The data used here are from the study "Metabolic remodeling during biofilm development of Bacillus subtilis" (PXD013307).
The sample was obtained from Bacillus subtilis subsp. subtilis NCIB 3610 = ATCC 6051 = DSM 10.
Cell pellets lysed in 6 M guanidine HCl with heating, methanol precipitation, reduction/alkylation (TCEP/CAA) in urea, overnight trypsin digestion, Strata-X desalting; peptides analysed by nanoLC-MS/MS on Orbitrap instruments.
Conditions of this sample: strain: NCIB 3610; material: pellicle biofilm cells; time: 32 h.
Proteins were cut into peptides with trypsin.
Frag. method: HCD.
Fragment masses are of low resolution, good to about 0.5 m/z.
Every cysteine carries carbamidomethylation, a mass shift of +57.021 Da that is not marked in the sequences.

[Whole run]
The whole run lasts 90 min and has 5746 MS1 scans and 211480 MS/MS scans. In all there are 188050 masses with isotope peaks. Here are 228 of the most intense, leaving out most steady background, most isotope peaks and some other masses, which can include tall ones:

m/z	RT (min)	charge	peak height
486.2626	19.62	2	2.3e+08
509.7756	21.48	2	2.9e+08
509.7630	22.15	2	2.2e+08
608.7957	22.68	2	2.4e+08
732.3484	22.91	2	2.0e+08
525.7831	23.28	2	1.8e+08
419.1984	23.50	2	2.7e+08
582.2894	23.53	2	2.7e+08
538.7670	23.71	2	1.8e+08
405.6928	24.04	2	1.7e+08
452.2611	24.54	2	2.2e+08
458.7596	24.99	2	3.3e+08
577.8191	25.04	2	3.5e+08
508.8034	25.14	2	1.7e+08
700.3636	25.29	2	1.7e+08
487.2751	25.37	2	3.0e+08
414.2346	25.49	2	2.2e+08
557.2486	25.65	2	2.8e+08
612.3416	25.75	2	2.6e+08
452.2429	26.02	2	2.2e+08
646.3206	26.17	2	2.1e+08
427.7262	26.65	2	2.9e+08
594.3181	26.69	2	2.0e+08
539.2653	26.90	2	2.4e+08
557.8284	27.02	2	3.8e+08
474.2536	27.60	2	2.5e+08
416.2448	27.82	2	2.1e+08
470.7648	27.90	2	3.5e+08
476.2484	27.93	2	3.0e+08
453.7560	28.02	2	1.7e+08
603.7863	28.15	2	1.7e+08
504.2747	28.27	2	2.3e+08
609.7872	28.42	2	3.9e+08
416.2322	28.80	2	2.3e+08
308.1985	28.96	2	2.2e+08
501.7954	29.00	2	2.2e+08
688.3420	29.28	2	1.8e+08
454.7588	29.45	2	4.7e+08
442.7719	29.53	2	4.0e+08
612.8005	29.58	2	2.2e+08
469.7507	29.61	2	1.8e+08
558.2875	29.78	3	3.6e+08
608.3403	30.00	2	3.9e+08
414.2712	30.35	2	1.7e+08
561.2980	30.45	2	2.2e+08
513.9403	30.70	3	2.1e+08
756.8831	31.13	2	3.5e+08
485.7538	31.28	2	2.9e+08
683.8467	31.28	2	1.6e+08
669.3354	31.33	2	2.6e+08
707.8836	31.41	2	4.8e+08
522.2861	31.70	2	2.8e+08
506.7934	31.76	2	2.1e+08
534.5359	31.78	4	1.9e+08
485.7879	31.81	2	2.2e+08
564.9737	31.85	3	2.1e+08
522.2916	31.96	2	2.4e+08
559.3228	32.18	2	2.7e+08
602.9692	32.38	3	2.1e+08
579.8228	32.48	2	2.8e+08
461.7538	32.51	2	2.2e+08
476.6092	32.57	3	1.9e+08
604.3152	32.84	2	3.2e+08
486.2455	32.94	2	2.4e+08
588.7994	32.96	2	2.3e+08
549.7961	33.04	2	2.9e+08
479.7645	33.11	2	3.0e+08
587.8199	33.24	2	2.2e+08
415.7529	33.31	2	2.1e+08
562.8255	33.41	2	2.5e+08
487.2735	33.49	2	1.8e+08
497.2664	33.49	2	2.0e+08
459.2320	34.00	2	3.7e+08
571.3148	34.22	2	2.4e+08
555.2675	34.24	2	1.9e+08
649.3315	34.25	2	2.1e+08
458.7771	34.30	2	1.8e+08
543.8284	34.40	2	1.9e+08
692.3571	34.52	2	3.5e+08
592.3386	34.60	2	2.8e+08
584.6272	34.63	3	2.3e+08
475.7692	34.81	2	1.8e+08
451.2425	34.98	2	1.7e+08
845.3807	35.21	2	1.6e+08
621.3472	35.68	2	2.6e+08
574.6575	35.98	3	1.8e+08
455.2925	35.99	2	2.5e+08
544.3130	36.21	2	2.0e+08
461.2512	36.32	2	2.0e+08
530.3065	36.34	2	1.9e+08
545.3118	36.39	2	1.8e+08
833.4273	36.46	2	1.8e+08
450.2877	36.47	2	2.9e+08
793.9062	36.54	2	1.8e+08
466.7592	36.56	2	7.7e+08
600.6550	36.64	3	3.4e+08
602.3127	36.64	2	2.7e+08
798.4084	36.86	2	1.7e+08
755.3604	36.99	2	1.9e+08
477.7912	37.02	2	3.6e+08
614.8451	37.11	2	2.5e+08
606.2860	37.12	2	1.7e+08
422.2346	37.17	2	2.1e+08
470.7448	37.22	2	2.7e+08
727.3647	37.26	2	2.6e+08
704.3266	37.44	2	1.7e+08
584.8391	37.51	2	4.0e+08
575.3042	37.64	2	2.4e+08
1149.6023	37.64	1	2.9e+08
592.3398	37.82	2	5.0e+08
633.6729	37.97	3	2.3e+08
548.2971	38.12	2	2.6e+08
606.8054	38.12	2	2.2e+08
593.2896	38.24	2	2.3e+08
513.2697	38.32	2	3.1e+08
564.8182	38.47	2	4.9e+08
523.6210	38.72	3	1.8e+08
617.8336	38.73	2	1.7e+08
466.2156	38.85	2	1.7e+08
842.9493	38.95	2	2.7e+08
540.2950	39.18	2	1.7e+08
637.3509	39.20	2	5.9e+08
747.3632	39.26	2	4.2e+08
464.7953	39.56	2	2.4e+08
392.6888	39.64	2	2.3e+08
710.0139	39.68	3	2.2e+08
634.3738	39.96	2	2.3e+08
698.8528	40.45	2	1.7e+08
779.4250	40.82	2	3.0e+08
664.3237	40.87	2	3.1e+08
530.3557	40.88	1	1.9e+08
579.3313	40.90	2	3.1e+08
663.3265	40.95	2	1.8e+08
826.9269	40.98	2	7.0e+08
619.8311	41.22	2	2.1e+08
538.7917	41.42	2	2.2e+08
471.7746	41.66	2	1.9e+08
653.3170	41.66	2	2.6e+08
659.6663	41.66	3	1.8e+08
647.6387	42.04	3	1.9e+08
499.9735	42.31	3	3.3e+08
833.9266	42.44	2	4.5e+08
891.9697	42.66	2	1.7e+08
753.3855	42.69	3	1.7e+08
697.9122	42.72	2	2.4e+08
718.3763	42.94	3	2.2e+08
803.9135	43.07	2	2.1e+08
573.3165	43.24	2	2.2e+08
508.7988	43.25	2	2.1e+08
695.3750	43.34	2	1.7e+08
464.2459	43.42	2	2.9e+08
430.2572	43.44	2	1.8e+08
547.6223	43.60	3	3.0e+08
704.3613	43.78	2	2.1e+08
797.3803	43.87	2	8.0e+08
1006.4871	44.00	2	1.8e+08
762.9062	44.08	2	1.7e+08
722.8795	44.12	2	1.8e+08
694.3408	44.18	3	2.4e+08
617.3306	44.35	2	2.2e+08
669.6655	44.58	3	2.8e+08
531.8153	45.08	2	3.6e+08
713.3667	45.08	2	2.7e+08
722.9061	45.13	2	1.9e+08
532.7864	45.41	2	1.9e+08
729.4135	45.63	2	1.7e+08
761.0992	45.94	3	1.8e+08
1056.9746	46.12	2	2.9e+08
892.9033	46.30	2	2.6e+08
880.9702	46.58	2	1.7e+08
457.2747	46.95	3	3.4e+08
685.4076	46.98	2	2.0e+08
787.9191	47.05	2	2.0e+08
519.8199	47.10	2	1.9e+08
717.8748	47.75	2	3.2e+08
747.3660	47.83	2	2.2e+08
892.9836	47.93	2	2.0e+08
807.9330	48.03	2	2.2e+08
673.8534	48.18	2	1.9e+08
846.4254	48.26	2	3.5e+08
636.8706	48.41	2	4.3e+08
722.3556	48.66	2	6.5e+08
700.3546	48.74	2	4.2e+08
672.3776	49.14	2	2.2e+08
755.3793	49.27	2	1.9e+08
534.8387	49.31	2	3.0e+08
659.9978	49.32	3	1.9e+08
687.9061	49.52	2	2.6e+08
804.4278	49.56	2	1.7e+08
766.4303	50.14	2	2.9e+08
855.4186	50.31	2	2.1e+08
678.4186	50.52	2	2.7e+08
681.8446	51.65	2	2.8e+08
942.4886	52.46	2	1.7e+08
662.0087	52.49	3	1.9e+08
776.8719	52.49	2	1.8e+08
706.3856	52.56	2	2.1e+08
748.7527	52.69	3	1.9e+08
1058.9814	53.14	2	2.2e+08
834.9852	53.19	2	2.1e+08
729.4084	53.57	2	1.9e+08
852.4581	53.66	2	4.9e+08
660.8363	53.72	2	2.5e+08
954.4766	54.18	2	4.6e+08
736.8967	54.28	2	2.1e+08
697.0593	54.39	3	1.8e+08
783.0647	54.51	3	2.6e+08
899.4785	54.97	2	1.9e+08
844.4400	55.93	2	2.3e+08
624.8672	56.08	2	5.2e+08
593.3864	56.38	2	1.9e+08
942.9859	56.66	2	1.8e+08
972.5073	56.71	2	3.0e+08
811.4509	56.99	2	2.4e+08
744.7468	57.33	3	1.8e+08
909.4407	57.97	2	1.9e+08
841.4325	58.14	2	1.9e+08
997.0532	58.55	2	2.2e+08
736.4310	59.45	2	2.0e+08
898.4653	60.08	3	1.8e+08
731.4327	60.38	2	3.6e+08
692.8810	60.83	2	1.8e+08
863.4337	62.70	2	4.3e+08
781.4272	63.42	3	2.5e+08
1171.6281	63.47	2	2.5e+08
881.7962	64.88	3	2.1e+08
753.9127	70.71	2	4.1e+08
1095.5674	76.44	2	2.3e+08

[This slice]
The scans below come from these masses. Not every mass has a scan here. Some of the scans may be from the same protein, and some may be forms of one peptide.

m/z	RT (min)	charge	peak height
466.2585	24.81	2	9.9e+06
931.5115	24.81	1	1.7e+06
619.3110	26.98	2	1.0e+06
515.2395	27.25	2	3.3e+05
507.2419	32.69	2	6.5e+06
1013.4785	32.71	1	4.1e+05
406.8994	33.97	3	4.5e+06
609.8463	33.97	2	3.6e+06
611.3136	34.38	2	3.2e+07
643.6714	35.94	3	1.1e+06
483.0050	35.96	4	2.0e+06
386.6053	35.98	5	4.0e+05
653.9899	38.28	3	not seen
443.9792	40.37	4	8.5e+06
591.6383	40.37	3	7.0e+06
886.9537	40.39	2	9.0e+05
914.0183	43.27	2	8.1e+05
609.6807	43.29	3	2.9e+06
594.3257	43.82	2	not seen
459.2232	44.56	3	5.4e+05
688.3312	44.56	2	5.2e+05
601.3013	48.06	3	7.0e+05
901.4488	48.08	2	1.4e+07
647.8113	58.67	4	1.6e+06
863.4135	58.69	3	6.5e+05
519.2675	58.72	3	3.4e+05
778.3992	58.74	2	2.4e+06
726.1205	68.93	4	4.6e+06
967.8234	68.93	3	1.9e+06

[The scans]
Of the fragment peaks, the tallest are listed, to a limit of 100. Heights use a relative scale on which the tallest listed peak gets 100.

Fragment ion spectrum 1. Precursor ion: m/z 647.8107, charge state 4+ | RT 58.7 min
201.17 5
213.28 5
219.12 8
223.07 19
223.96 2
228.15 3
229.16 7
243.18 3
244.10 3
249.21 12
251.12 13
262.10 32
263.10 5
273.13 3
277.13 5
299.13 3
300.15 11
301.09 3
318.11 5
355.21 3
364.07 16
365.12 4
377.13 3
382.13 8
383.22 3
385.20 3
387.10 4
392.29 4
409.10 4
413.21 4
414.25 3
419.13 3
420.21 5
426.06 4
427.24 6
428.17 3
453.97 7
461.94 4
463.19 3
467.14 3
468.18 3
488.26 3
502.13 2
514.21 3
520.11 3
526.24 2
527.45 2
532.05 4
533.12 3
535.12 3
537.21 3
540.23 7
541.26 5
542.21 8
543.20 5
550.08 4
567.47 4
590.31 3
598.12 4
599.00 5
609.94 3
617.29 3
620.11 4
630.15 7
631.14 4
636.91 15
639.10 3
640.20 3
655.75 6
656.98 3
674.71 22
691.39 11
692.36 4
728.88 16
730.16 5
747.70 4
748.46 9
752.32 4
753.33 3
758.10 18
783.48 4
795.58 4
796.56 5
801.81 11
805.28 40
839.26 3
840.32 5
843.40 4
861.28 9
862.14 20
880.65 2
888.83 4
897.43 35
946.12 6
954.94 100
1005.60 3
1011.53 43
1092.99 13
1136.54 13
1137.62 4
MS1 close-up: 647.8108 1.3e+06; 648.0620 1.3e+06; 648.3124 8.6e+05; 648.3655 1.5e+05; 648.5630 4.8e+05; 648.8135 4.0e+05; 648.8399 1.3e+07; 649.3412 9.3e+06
ID: SVMSYIDAINLAMKEEMERDSR
Assignment confidence: 98%
Labelled peaks:
m/z 954.94: y16++ or b17-H2O++
m/z 805.28: y13++
m/z 897.43: y15++
m/z 262.10: y2
m/z 674.71: y17+++
m/z 758.10: y19+++
m/z 728.88: y18+++
m/z 636.91: y16+++
m/z 1092.99: y18++
m/z 691.39: y11++
m/z 801.81: y20+++
m/z 300.15: b3-H2O
m/z 861.28: y14++
m/z 318.11: b3
m/z 377.13: y3

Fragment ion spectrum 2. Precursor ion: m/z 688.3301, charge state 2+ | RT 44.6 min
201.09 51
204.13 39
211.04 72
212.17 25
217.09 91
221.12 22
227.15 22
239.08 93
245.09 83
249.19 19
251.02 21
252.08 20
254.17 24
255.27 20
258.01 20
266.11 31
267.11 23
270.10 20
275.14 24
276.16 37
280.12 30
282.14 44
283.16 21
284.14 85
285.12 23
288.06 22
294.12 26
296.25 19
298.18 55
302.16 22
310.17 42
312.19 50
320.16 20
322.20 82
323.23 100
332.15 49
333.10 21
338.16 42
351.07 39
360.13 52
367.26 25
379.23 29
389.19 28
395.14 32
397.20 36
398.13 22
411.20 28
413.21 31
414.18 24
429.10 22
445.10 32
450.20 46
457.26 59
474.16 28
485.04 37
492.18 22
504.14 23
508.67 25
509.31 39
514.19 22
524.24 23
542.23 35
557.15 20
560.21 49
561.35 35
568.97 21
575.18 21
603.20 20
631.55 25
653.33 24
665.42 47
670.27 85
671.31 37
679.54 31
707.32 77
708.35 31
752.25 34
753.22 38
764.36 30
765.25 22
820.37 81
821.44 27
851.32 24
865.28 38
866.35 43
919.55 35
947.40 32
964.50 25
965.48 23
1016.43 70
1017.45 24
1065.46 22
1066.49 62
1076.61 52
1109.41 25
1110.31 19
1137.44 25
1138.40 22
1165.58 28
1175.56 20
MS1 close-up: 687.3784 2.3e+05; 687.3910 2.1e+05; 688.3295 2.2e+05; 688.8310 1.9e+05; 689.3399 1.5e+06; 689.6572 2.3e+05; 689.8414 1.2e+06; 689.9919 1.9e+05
ID: DEDPVLFFEHK
Assignment confidence: 99%
Labelled peaks:
m/z 217.09: a2
m/z 284.14: y2
m/z 245.09: b2
m/z 820.37: y6
m/z 707.32: y5
m/z 1016.43: y8
m/z 457.26: b4
m/z 360.13: b3
m/z 560.21: y4
m/z 332.15: a3
m/z 919.55: y7
m/z 266.11: y2-H2O
m/z 708.35: y5 M+1
m/z 413.21: y3
m/z 679.54: precursor-H2O++
m/z 821.44: y6 M+1
m/z 1017.45: y8 M+1
m/z 429.10: a4

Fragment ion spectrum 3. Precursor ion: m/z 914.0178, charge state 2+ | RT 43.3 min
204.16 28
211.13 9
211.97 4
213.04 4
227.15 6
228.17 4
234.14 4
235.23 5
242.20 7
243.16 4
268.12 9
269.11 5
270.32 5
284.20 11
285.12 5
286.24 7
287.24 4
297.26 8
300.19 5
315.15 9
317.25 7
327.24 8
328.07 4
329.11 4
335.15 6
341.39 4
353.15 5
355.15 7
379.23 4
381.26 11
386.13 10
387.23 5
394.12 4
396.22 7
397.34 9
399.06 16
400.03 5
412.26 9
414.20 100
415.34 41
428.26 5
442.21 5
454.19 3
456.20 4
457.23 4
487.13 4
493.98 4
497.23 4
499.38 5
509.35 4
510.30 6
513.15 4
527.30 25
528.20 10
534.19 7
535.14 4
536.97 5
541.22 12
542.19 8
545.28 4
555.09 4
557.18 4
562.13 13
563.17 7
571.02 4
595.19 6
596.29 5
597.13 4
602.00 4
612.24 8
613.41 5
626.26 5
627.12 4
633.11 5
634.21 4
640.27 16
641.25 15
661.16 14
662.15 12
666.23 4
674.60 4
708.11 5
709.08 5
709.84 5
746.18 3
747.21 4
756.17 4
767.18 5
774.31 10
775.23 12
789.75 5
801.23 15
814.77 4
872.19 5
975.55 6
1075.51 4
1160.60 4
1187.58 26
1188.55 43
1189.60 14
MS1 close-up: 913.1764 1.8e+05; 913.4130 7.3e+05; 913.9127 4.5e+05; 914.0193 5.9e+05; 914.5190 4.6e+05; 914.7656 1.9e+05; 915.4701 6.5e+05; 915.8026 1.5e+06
ID: LIKGEVPADDYVLPIGK
Assignment confidence: 99%
Labelled peaks:
m/z 414.20: y4
m/z 204.16: y2
m/z 1187.58: y11
m/z 527.30: y5
m/z 640.27: b6
m/z 541.22: b5
m/z 528.20: y5 M+1
m/z 412.26: b4
m/z 327.24: a3
m/z 396.22: y4-H2O
m/z 355.15: b3
m/z 317.25: y3
m/z 227.15: b2
m/z 300.19: y3-NH3

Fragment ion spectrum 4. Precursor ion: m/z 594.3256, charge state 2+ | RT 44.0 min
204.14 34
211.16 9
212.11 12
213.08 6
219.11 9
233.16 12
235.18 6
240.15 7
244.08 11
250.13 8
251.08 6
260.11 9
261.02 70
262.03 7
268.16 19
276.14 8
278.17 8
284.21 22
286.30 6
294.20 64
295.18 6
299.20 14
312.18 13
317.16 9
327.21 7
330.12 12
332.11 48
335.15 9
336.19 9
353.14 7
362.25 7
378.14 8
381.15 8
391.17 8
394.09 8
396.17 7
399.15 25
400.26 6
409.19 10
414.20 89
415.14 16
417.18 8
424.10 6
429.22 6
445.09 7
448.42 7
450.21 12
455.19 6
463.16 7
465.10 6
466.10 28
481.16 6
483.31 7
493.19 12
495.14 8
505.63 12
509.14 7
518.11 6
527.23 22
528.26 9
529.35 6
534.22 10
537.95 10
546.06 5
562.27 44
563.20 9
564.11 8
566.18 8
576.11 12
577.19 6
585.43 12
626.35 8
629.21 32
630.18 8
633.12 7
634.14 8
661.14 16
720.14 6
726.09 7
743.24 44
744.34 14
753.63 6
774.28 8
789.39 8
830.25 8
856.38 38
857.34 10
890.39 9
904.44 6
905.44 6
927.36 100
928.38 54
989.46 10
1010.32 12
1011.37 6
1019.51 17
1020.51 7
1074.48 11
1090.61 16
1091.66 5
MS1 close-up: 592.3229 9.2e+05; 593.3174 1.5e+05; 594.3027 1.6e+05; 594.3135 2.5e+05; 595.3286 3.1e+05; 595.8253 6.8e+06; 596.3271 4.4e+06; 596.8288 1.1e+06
Compared with scan 3, the neutral mass is about 639.38 Da lighter. Shared peaks include that scan's y2, y3, y4 and y5.
ID: PADDYVLPIGK
Assignment confidence: 90%
Labelled peaks:
m/z 414.20: y4
m/z 562.27: b5
m/z 204.14: y2
m/z 399.15: b4
m/z 284.21: b3
m/z 527.23: y5
m/z 1019.51: y9
m/z 661.14: b6
m/z 1090.61: y10
m/z 415.14: y4 M+1
m/z 299.20: y3-H2O
m/z 585.43: precursor-H2O++
m/z 528.26: y5 M+1
m/z 317.16: y3
m/z 563.20: b5 M+1
m/z 626.35: y6
m/z 774.28: b7
m/z 789.39: y7
m/z 381.15: b4-H2O
m/z 396.17: y4-H2O
m/z 1020.51: y9 M+1
m/z 400.26: b4 M+1
m/z 904.44: y8
m/z 1091.66: y10 M+1

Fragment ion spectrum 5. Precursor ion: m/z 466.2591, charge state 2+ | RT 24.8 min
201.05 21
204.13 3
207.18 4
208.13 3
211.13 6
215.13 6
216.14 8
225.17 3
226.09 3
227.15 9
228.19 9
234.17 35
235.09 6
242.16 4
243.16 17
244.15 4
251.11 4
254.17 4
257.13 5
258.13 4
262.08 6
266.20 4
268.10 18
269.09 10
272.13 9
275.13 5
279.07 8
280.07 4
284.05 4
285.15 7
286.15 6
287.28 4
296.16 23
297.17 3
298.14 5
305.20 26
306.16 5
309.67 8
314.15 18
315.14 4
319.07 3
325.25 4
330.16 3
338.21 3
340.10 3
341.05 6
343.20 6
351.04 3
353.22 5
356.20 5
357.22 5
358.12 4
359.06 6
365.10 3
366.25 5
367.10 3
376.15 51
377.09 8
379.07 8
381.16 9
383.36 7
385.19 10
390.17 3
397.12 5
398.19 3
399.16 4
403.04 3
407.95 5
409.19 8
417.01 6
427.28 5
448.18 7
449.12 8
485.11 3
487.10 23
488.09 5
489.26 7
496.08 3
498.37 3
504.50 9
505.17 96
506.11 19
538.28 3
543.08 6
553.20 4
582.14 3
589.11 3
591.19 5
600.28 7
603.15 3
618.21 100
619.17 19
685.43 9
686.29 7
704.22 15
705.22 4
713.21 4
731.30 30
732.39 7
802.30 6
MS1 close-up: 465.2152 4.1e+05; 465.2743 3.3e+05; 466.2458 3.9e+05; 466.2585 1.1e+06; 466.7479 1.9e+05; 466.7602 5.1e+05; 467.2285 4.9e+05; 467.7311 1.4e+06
ID: EAIIEAASK
Assignment confidence: 99%
Labelled peaks:
m/z 618.21: y6
m/z 505.17: y5
m/z 376.15: y4
m/z 234.17: y2
m/z 731.30: y7
m/z 305.20: y3
m/z 296.16: b3-H2O
m/z 201.05: b2
m/z 619.17: y6 M+1
m/z 506.11: y5 M+1
m/z 314.15: b3
m/z 409.19: b4-H2O
m/z 377.09: y4 M+1
m/z 216.14: y2-H2O
m/z 309.67: y6++
m/z 732.39: y7 M+1
m/z 427.28: b4
m/z 538.28: b5-H2O

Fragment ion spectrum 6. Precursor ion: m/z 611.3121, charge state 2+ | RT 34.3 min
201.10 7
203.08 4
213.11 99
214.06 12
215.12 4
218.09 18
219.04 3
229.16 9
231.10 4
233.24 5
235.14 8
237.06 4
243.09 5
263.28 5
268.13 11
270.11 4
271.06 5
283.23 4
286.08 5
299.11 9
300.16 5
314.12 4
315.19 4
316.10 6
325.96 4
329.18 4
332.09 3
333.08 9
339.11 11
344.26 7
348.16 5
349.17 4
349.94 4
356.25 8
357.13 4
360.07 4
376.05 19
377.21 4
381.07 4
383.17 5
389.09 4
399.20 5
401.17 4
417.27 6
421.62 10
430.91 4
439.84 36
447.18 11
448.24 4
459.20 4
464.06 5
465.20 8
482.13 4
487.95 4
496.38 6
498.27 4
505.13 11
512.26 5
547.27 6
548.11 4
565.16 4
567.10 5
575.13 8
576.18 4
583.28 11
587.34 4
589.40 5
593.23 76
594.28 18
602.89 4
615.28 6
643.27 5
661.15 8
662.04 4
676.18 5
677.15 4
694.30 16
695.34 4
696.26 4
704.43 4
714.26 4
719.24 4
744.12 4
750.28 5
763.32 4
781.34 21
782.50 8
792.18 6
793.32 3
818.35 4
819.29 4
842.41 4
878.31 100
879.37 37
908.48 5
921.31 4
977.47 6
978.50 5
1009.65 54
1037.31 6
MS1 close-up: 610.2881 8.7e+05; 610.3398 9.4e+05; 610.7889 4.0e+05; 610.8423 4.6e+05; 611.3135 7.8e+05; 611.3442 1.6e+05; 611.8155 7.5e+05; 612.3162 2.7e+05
ID: IVMPSTPYDAK
Assignment confidence: 99%
Labelled peaks:
m/z 878.31: y8
m/z 213.11: b2
m/z 593.23: y5
m/z 1009.65: y9
m/z 879.37: y8 M+1
m/z 439.84: y8++
m/z 781.34: y7
m/z 594.28: y5 M+1
m/z 218.09: y2
m/z 694.30: y6
m/z 505.13: y9++
m/z 333.08: y3
m/z 782.50: y7 M+1
m/z 201.10: y2-NH3
m/z 695.34: y6 M+1
m/z 763.32: y7-H2O

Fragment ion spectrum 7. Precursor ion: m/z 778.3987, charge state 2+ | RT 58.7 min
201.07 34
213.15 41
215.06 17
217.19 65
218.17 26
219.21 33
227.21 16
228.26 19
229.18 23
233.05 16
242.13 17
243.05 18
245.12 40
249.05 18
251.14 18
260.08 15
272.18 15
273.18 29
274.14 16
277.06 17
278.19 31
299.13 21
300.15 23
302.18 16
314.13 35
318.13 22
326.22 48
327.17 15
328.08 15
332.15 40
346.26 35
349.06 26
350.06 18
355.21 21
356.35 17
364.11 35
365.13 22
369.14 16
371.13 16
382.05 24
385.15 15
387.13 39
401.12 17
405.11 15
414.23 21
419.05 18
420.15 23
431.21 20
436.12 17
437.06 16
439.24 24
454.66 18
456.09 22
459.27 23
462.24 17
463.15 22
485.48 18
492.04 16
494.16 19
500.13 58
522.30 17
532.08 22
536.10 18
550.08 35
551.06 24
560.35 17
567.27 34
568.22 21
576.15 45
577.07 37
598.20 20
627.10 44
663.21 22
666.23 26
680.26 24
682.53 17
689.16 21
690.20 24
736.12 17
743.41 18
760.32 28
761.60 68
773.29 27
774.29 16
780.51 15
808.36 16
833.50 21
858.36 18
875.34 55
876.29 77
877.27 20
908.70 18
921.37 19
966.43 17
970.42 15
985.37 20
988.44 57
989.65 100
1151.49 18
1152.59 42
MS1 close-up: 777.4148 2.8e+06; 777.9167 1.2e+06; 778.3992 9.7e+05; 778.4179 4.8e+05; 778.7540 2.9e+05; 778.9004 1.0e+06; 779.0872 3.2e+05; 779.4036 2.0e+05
ID: SVMSYIDAINLAMK
Assignment confidence: 98%
Labelled peaks:
m/z 988.44: y9
m/z 875.34: y8
m/z 576.15: y5
m/z 387.13: b4-H2O
m/z 550.08: b5-H2O
m/z 278.19: y2
m/z 760.32: y7
m/z 349.06: y3
m/z 300.15: b3-H2O
m/z 663.21: b6-H2O
m/z 318.13: b3
m/z 689.16: y6
m/z 1151.49: y10
m/z 462.24: y4
m/z 260.08: y2-H2O
m/z 405.11: b4

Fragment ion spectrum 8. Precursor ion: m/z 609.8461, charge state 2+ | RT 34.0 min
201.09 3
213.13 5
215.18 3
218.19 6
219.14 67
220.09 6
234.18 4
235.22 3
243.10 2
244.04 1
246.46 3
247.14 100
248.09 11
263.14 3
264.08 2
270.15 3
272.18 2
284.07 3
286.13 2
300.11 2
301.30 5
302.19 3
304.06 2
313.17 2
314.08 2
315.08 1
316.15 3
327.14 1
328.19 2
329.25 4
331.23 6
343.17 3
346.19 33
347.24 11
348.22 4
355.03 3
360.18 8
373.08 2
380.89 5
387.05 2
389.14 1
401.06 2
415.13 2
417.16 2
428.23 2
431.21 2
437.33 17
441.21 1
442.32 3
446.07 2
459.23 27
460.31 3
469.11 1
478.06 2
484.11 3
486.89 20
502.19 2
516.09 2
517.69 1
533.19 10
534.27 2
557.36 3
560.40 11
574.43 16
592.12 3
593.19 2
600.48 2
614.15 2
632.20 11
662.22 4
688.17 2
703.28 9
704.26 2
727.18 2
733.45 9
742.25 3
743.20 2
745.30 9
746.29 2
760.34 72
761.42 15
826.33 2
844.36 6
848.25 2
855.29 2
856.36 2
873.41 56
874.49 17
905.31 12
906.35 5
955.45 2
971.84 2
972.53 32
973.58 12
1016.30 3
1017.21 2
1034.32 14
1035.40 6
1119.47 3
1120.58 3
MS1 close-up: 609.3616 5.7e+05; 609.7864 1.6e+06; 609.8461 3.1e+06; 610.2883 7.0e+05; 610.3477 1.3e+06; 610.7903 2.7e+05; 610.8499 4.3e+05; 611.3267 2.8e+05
ID: VFVLGEDVGRK
Assignment confidence: 99%
Labelled peaks:
m/z 247.14: b2
m/z 760.34: y7
m/z 219.14: a2
m/z 873.41: y8
m/z 346.19: b3
m/z 972.53: y9
m/z 459.23: y4 or b4
m/z 486.89: y9++
m/z 874.49: y8 M+1
m/z 437.33: y8++
m/z 574.43: y5
m/z 761.42: y7 M+1
m/z 973.58: y9 M+1
m/z 560.40: y10++
m/z 703.28: y6
m/z 360.18: y3
m/z 1119.47: y10
m/z 1120.58: y10 M+1
m/z 856.36: y8-NH3
m/z 704.26: y6 M+1
m/z 431.21: a4

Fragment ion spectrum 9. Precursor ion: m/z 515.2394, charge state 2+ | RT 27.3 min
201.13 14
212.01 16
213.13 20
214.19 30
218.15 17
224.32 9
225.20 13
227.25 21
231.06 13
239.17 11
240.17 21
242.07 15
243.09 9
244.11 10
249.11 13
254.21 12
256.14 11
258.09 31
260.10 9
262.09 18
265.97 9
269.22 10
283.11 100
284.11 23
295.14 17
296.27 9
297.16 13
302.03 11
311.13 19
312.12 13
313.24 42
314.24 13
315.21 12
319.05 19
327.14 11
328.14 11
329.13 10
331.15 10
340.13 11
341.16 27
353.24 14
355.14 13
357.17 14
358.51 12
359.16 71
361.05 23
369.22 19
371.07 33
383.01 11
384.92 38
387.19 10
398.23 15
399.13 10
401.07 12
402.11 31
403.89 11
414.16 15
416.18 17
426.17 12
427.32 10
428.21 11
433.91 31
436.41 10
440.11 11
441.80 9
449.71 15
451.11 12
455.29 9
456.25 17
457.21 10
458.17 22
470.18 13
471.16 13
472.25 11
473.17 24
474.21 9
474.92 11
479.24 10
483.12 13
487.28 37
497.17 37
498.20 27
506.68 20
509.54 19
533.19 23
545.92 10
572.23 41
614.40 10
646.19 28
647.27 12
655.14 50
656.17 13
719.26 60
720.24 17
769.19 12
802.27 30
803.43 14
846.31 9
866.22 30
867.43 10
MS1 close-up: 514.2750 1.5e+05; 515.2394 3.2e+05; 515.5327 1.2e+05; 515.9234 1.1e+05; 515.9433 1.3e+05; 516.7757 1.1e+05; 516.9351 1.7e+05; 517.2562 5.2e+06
ID: YFM(+15.99)VNPDK
Assignment confidence: 99%
Labelled peaks:
m/z 283.11: a2
m/z 359.16: y3
m/z 719.26: y6
m/z 572.23: y5
m/z 433.91: y7++
m/z 341.16: y3-H2O
m/z 473.17: y4
m/z 458.17: b3
m/z 311.13: b2
m/z 262.09: y2
m/z 720.24: y6 M+1
m/z 440.11: b3-H2O
m/z 244.11: y2-H2O
m/z 474.21: y4 M+1

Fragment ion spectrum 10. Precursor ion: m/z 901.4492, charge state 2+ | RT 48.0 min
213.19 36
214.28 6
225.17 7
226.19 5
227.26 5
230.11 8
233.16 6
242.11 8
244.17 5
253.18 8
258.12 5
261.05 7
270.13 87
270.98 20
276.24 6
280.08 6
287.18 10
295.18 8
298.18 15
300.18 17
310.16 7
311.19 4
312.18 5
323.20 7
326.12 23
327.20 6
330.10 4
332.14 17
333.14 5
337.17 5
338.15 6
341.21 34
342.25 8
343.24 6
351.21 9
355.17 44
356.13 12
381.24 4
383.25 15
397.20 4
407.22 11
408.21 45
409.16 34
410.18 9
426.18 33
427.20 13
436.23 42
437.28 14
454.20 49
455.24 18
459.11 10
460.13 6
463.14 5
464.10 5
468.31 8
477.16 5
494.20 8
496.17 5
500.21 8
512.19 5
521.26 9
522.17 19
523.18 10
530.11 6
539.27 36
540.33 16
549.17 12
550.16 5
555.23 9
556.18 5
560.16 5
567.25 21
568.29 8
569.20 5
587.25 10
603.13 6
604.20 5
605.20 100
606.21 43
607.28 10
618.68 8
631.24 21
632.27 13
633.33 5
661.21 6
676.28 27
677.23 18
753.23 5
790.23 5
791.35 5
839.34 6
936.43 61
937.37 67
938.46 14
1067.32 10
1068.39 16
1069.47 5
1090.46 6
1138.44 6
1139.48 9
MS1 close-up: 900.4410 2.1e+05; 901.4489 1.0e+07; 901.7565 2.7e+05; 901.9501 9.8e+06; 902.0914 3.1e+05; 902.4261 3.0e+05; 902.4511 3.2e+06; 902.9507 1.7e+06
ID: LAGPDIPAMPYAPTMEK
Assignment confidence: 99%
Labelled peaks:
m/z 605.20: y5
m/z 936.43: y8
m/z 454.20: b5
m/z 606.21: y5 M+1
m/z 436.23: b5-H2O
m/z 539.27: a6
m/z 426.18: a5
m/z 676.28: y6
m/z 567.25: b6
m/z 455.24: b5 M+1
m/z 437.28: b5-H2O M+1
m/z 549.17: b6-H2O
m/z 407.22: y3
m/z 587.25: y5-H2O
m/z 1067.32: y9
m/z 568.29: b6 M+1
m/z 242.11: b3
m/z 1138.44: y10
m/z 276.24: y2
m/z 839.34: y7
m/z 550.16: b6-H2O M+1
m/z 258.12: y2-H2O

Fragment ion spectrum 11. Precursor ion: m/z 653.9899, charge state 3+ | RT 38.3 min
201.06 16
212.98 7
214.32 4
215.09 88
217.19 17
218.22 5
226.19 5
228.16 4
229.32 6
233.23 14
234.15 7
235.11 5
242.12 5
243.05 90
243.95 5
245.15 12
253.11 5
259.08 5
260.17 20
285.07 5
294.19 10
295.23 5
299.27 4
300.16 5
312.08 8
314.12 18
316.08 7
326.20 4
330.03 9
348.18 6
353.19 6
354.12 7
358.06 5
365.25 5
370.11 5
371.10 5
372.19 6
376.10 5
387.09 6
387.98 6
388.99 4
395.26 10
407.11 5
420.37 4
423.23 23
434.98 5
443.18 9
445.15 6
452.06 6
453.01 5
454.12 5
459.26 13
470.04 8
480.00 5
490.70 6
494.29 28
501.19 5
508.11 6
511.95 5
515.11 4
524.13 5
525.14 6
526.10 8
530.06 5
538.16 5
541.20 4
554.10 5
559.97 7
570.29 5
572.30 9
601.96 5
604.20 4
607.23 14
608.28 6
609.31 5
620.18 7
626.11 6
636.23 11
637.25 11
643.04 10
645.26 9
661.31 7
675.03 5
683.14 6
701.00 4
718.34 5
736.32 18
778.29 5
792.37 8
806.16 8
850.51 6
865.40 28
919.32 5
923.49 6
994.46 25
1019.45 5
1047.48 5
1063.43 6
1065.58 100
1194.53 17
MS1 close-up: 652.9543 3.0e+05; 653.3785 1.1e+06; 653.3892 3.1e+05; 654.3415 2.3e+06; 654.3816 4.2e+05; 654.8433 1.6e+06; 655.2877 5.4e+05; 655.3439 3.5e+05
ID: GGVFKATAGLYEQ(+0.98)FGEER
Assignment confidence: 80%
Alternative assignments: GGVFKATAGLYEQFGEER at M+1 [10%]
The extra dalton could be deamidation or an isotope peak.
Labelled peaks (first sequence):
m/z 1065.58: b11
m/z 865.40: y15-NH3++ or y15-H2O++
m/z 736.32: y13++ or b14++
m/z 1194.53: b12
m/z 217.19: y3++
m/z 245.15: b5++
m/z 637.25: y5
m/z 395.26: b9++
m/z 443.18: b10-NH3++ or b10-H2O++
m/z 661.31: b7

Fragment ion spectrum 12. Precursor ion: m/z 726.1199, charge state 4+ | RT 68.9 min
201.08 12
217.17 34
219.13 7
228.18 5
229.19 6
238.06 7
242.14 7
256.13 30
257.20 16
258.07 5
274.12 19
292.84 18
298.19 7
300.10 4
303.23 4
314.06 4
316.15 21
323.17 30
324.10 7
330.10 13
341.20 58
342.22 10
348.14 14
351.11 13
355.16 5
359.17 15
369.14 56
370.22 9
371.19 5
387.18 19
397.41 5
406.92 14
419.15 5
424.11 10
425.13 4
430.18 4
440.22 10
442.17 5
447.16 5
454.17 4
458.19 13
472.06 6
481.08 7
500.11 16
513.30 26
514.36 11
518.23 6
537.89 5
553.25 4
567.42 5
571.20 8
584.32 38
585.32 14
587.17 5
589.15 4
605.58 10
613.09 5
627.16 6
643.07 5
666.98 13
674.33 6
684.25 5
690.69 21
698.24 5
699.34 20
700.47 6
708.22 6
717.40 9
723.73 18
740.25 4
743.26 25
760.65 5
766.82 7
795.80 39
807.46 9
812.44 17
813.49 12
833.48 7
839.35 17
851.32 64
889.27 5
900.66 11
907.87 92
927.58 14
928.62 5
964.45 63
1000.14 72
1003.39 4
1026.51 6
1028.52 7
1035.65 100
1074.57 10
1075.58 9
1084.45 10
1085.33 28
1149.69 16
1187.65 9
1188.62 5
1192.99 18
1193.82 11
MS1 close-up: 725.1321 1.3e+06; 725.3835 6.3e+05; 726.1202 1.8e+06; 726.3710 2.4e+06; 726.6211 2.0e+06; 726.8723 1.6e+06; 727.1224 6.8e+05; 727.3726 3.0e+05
ID: EGSIMSEVAAIISEHCLFDLDAPIKR
Assignment confidence: 99%
Labelled peaks:
m/z 907.87: y15++
m/z 851.32: y14++
m/z 964.45: y16++
m/z 369.14: b4-H2O
m/z 795.80: y21+++
m/z 584.32: y5
m/z 256.13: b3-H2O
m/z 513.30: y4
m/z 699.34: y6
m/z 387.18: b4
m/z 274.12: b3
m/z 292.84: y5++
m/z 812.44: y7
m/z 839.35: y22+++
m/z 500.11: b5-H2O
m/z 359.17: a4
m/z 585.32: y5 M+1
m/z 406.92: y7++
m/z 927.58: y8
m/z 666.98: y17+++
m/z 514.36: y4 M+1
m/z 1084.45: y19++
m/z 1074.57: y9
m/z 605.58: y15+++
m/z 807.46: y13++
m/z 370.22: b4-H2O M+1
m/z 1187.65: y10
m/z 700.47: y6 M+1
m/z 674.33: y11++
m/z 518.23: b5
m/z 1188.62: y10 M+1
m/z 587.17: b6-H2O
m/z 928.62: y8 M+1
m/z 303.23: y2

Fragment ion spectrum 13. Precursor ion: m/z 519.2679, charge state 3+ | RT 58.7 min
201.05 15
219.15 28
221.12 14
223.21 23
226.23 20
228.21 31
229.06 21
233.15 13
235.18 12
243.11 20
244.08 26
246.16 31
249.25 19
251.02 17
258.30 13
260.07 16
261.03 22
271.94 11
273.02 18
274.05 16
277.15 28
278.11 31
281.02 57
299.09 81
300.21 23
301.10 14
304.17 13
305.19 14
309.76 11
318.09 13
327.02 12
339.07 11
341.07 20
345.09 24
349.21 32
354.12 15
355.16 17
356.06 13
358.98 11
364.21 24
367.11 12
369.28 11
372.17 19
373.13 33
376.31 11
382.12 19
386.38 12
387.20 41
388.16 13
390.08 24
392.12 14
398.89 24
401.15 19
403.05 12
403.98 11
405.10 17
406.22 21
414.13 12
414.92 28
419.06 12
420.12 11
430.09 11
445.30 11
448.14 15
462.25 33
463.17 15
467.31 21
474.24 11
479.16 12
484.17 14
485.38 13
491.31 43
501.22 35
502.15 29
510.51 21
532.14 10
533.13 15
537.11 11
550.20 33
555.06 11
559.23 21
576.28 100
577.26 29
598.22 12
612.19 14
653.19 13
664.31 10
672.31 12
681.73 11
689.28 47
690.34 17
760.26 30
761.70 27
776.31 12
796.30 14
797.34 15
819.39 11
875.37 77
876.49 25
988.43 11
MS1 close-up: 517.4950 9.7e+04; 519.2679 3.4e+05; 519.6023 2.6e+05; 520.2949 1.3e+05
The same neutral mass as scan 7, in a different charge state and at about the same time. Recurring here: that scan's y2, y3, y4, y5, y6, y7, y8 and y9.
ID: SVMSYIDAINLAMK
Assignment confidence: 99%
Labelled peaks:
m/z 576.28: y5
m/z 875.37: y8
m/z 689.28: y6
m/z 387.20: b4-H2O
m/z 462.25: y4
m/z 550.20: b5-H2O
m/z 349.21: y3
m/z 278.11: y2
m/z 760.26: y7
m/z 577.26: y5 M+1
m/z 876.49: y8 M+1
m/z 398.89: b7++
m/z 690.34: y6 M+1
m/z 405.10: b4
m/z 796.30: b7
m/z 388.16: b4-H2O M+1
m/z 318.09: b3
m/z 988.43: y9

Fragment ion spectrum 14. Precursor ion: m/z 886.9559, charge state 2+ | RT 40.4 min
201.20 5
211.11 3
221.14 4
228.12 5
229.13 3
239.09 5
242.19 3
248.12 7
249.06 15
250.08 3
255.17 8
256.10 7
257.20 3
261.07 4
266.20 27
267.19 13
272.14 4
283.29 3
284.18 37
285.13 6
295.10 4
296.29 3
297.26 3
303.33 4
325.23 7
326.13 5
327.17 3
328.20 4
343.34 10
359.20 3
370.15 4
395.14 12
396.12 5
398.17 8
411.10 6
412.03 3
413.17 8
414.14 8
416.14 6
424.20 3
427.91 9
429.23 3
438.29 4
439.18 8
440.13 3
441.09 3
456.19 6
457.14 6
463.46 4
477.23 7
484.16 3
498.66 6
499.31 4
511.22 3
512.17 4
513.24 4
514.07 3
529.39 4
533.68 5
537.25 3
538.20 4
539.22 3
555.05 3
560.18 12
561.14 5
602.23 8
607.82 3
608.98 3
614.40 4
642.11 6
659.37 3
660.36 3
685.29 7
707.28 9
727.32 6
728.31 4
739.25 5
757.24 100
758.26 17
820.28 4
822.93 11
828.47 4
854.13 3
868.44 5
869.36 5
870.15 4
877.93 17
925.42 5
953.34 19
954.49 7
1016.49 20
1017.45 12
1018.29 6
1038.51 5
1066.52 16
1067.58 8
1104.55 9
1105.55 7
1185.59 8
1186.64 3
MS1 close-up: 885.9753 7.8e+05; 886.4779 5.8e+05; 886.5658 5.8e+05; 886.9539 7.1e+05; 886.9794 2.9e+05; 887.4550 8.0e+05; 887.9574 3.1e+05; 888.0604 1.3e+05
Relative to scan 2, this peptide measures about 397.25 Da heavier. Shared peaks include that scan's y2, y3, y4, y5, y6 and y8. Shifted by that mass: that scan's b3 to 757.24 (b7 here).
ID: AAVRDEDPVLFFEHK
Assignment confidence: 99%
Labelled peaks:
m/z 757.24: b7
m/z 284.18: y2
m/z 1016.49: y8
m/z 953.34: b9
m/z 758.26: b7 M+1
m/z 877.93: precursor-H2O++
m/z 1066.52: b10
m/z 1017.45: y8 M+1
m/z 395.14: y3-H2O
m/z 560.18: y4
m/z 707.28: y5
m/z 427.91: b8++
m/z 413.17: y3
m/z 398.17: b4
m/z 1067.58: b10 M+1
m/z 1185.59: a11
m/z 954.49: b9 M+1
m/z 561.14: y4 M+1
m/z 925.42: a9
m/z 1038.51: a10
m/z 739.25: b7-H2O
m/z 513.24: b5
m/z 370.15: a4
m/z 820.28: y6
m/z 242.19: b3

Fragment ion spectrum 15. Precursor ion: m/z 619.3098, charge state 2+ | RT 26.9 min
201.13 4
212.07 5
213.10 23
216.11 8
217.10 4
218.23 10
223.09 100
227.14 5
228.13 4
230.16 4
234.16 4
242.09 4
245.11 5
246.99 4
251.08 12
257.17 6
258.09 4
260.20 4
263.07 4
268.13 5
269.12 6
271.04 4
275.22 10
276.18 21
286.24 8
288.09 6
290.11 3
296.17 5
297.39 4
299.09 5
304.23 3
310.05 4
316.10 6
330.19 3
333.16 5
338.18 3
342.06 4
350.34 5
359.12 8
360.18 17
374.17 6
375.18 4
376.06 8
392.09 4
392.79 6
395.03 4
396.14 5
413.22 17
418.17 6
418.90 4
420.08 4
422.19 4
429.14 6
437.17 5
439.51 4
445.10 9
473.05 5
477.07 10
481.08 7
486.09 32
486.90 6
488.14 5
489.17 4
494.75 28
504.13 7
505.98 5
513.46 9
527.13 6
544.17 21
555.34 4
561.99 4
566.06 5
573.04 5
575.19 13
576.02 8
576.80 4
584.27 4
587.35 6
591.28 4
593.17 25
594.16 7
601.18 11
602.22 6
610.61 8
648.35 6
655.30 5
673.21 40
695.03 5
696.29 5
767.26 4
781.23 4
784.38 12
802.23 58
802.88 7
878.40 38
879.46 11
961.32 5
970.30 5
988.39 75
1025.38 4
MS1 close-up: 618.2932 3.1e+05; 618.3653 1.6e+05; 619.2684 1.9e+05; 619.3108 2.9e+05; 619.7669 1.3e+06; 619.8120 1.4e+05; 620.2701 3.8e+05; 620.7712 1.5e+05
Against scan 6, this peptide measures about 16.00 Da heavier. Recurring here: that scan's b2, y2, y3, y5 and y8. Shifted by that mass, divided by the ion's charge: that scan's y9 to 1025.38, y9++ to 513.46.
ID: IVM(+15.99)PSTPYDAK
Assignment confidence: 99%
Labelled peaks:
m/z 878.40: y8
m/z 593.17: y5
m/z 213.10: b2
m/z 544.17: b5
m/z 360.18: b3
m/z 575.19: y5-H2O
m/z 879.46: y8 M+1
m/z 218.23: y2
m/z 513.46: y9++
m/z 610.61: precursor-H2O++
m/z 594.16: y5 M+1
m/z 333.16: y3
m/z 1025.38: y9
m/z 342.06: b3-H2O
m/z 201.13: y2-NH3

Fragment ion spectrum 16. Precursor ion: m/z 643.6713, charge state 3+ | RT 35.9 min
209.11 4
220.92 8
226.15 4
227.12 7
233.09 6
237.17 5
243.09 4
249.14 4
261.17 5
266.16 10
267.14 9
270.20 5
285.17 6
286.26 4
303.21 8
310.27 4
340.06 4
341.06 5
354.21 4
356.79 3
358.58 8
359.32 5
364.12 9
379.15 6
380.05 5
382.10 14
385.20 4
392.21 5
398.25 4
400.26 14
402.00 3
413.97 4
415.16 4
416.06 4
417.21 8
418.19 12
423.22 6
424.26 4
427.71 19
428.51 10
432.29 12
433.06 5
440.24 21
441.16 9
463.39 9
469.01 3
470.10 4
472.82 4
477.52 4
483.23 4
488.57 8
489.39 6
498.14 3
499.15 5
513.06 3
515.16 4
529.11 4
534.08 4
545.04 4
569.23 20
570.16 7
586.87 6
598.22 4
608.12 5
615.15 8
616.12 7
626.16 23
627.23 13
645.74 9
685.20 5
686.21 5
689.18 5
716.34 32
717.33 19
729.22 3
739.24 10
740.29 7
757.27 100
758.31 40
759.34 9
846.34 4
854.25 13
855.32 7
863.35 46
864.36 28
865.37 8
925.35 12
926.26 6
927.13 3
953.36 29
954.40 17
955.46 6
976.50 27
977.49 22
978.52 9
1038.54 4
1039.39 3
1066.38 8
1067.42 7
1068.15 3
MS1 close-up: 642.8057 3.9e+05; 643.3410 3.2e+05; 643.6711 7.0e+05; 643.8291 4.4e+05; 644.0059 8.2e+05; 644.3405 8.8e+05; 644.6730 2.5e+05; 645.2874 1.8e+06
Relative to scan 14, the neutral mass is about 156.09 Da heavier. Shared peaks include that scan's b4, b7, b8++, b9 and b10. Shifted by that mass: that scan's y2 to 440.24 (y3 here), y3 to 569.23 (y4 here), y4 to 716.34 (y5 here), y5 to 863.35 (y6 here), y6 to 976.50 (y7 here).
ID: AAVRDEDPVLFFEHKR
Assignment confidence: 99%
Labelled peaks:
m/z 757.27: b7
m/z 863.35: y6
m/z 758.31: b7 M+1
m/z 716.34: y5
m/z 953.36: b9
m/z 864.36: y6 M+1
m/z 976.50: y7
m/z 977.49: y7 M+1
m/z 440.24: y3
m/z 569.23: y4
m/z 717.33: y5 M+1
m/z 427.71: b8++
m/z 954.40: b9 M+1
m/z 854.25: b8
m/z 432.29: y6++
m/z 739.24: b7-H2O
m/z 303.21: y2
m/z 1066.38: b10
m/z 855.32: b8 M+1
m/z 570.16: y4 M+1
m/z 586.87: y9++
m/z 846.34: y6-NH3
m/z 398.25: b4

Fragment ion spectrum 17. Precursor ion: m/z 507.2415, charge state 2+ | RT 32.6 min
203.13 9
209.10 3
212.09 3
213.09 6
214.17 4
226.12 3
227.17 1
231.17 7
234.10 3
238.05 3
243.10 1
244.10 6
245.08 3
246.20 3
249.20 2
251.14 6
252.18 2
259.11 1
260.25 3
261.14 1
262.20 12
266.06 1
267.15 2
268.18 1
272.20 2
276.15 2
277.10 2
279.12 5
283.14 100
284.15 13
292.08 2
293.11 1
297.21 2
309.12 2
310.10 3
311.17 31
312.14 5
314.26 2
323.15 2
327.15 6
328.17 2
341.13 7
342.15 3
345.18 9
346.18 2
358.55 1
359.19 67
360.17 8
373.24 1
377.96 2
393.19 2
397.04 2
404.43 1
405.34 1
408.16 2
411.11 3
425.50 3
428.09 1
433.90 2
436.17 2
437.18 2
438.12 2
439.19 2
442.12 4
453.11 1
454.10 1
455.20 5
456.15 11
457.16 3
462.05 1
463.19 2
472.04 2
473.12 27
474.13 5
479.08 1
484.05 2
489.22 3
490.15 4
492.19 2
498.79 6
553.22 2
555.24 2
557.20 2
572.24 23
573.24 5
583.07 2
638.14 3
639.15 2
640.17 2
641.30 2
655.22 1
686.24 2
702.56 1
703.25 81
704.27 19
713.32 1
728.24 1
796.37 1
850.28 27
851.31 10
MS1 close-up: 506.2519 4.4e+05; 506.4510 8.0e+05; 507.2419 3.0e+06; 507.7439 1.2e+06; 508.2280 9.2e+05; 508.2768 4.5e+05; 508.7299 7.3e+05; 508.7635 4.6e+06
Compared with scan 9, the neutral mass is about 16.00 Da lighter. Recurring here: scan 9's b2, y2, y3, y4 and y5. Shifted by that mass: scan 9's b3 to 442.12, y6 to 703.25.
ID: YFMVNPDK
Assignment confidence: 99%
Labelled peaks:
m/z 283.14: a2
m/z 703.25: y6
m/z 359.19: y3
m/z 311.17: b2
m/z 850.28: y7 or b7-NH3
m/z 473.12: y4
m/z 572.24: y5
m/z 704.27: y6 M+1
m/z 262.20: y2
m/z 456.15: y4-NH3
m/z 360.17: y3 M+1
m/z 341.13: y3-H2O
m/z 244.10: y2-H2O
m/z 474.13: y4 M+1
m/z 455.20: y4-H2O
m/z 573.24: y5 M+1
m/z 442.12: b3
m/z 638.14: b5-NH3
m/z 457.16: y4-NH3 M+1

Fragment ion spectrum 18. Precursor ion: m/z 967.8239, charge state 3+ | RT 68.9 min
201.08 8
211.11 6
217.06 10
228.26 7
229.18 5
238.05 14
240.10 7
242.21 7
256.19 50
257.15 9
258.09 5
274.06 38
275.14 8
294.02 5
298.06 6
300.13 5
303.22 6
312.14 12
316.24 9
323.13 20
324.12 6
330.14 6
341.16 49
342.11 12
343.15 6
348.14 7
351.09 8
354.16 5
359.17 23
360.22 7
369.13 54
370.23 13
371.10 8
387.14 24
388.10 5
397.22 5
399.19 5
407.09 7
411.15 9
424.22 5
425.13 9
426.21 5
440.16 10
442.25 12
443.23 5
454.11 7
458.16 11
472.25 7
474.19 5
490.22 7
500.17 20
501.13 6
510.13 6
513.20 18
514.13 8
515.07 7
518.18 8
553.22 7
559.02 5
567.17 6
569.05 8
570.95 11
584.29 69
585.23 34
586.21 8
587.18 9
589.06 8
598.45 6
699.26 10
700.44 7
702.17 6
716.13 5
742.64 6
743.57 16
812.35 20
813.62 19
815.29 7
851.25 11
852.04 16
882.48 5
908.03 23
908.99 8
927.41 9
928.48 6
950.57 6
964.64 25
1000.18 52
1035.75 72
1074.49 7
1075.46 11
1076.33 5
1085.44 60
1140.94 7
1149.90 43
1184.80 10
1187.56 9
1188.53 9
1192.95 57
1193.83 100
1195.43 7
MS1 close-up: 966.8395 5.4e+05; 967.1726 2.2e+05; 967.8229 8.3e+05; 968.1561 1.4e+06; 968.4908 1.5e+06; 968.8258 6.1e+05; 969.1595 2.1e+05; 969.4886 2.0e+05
Same neutral mass as scan 12, in a different charge state and at about the same time. Shared peaks include that scan's y4, y5, y6, y7, y8, y9, y10 and y14++.
ID: EGSIMSEVAAIISEHCLFDLDAPIKR
Assignment confidence: 99%
Labelled peaks:
m/z 584.29: y5
m/z 1192.95: y21++
m/z 369.13: b4-H2O
m/z 274.06: b3
m/z 585.23: y5 M+1
m/z 387.14: b4
m/z 500.17: b5-H2O
m/z 812.35: y7
m/z 513.20: y4
m/z 370.23: b4-H2O M+1
m/z 1075.46: y19-H2O++
m/z 851.25: y14++
m/z 699.26: y6
m/z 927.41: y8
m/z 587.18: b6-H2O
m/z 1187.56: y10
m/z 514.13: y4 M+1
m/z 518.18: b5
m/z 815.29: b8-H2O
m/z 1074.49: y9
m/z 928.48: y8 M+1
m/z 501.13: b5-H2O M+1
m/z 303.22: y2
m/z 388.10: b4 M+1
m/z 399.19: y3-NH3

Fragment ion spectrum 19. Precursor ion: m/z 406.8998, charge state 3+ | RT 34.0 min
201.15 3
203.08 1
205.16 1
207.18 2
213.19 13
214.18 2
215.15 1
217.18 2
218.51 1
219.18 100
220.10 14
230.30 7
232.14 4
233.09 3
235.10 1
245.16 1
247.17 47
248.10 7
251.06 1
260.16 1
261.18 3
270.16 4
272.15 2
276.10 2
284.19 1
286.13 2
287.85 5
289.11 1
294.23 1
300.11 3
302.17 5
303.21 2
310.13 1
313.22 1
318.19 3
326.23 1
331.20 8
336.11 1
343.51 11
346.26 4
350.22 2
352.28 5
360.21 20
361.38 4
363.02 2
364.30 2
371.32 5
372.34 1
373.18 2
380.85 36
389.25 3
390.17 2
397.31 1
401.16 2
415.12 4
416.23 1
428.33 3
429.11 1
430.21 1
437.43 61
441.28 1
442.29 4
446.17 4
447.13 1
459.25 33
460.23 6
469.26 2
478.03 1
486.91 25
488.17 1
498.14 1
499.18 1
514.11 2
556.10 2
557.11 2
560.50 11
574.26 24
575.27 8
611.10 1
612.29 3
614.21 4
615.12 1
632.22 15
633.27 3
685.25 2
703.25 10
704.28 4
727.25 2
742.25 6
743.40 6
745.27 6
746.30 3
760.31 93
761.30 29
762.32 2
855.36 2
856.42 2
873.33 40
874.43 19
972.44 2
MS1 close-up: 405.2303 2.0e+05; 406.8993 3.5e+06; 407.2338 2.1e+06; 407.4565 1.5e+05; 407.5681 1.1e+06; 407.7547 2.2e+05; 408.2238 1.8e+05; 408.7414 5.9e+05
The same neutral mass as scan 8, in a different charge state and at about the same time. Recurring here: that scan's b3, y3, y5, y6, y8, y8++, y9++ and y10++.
ID: VFVLGEDVGRK
Assignment confidence: 99%
Labelled peaks:
m/z 219.18: a2
m/z 760.31: y7 or b7
m/z 437.43: y8++
m/z 247.17: b2
m/z 873.33: y8
m/z 380.85: y7++ or b7++
m/z 459.25: y4 or b4
m/z 486.91: y9++
m/z 574.26: y5
m/z 360.21: y3
m/z 874.43: y8 M+1
m/z 560.50: y10++
m/z 703.25: y6
m/z 575.27: y5 M+1
m/z 287.85: y5++
m/z 352.28: y6++
m/z 346.26: b3
m/z 704.28: y6 M+1
m/z 361.38: y3 M+1
m/z 318.19: a3
m/z 856.42: y8-NH3

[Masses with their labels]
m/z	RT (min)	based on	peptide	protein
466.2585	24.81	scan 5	EAIIEAASK	bfmBAB
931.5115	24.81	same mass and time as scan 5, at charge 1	EAIIEAASK	bfmBAB
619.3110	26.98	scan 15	IVM(+15.99)PSTPYDAK	bfmBAB
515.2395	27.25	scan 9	YFM(+15.99)VNPDK	bfmBAB
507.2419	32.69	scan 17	YFMVNPDK	bfmBAB
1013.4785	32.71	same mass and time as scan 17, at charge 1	YFMVNPDK	bfmBAB
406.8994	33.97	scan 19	VFVLGEDVGRK	bfmBAB
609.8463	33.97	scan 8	VFVLGEDVGRK	bfmBAB
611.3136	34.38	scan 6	IVMPSTPYDAK	bfmBAB
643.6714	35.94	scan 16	AAVRDEDPVLFFEHKR	bfmBAB
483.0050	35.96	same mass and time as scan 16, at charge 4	AAVRDEDPVLFFEHKR	bfmBAB
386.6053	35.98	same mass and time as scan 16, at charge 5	AAVRDEDPVLFFEHKR	bfmBAB
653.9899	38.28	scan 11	GGVFKATAGLYEQ(+0.98)FGEER (uncertain)	bfmBAB
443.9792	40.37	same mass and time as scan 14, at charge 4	AAVRDEDPVLFFEHK	bfmBAB
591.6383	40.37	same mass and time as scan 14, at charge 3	AAVRDEDPVLFFEHK	bfmBAB
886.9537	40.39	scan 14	AAVRDEDPVLFFEHK	bfmBAB
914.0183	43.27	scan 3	LIKGEVPADDYVLPIGK	bfmBAB
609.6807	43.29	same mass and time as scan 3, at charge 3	LIKGEVPADDYVLPIGK	bfmBAB
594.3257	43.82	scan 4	PADDYVLPIGK	bfmBAB
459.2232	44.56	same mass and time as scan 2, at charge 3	DEDPVLFFEHK	bfmBAB
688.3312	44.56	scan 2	DEDPVLFFEHK	bfmBAB
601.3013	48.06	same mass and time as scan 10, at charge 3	LAGPDIPAMPYAPTMEK	bfmBAB
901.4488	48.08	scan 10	LAGPDIPAMPYAPTMEK	bfmBAB
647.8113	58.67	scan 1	SVMSYIDAINLAMKEEMERDSR	bfmBAB
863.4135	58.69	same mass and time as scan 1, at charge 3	SVMSYIDAINLAMKEEMERDSR	bfmBAB
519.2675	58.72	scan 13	SVMSYIDAINLAMK	bfmBAB
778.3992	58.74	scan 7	SVMSYIDAINLAMK	bfmBAB
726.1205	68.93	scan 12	EGSIMSEVAAIISEHCLFDLDAPIKR	bfmBAB
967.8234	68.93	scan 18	EGSIMSEVAAIISEHCLFDLDAPIKR	bfmBAB

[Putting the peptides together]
- Scans 1, 2, 3, 4, 5, 6, 7, 8, 9, 10, 11, 12, 13, 14, 15, 16, 17, 18 and 19: 14 peptides of 2-oxoisovalerate dehydrogenase subunit beta (bfmBAB, P37941). These scans cover residues 2-52, 145-155, 160-175, 179-195, 245-253 and 266-316 of its 327 residues.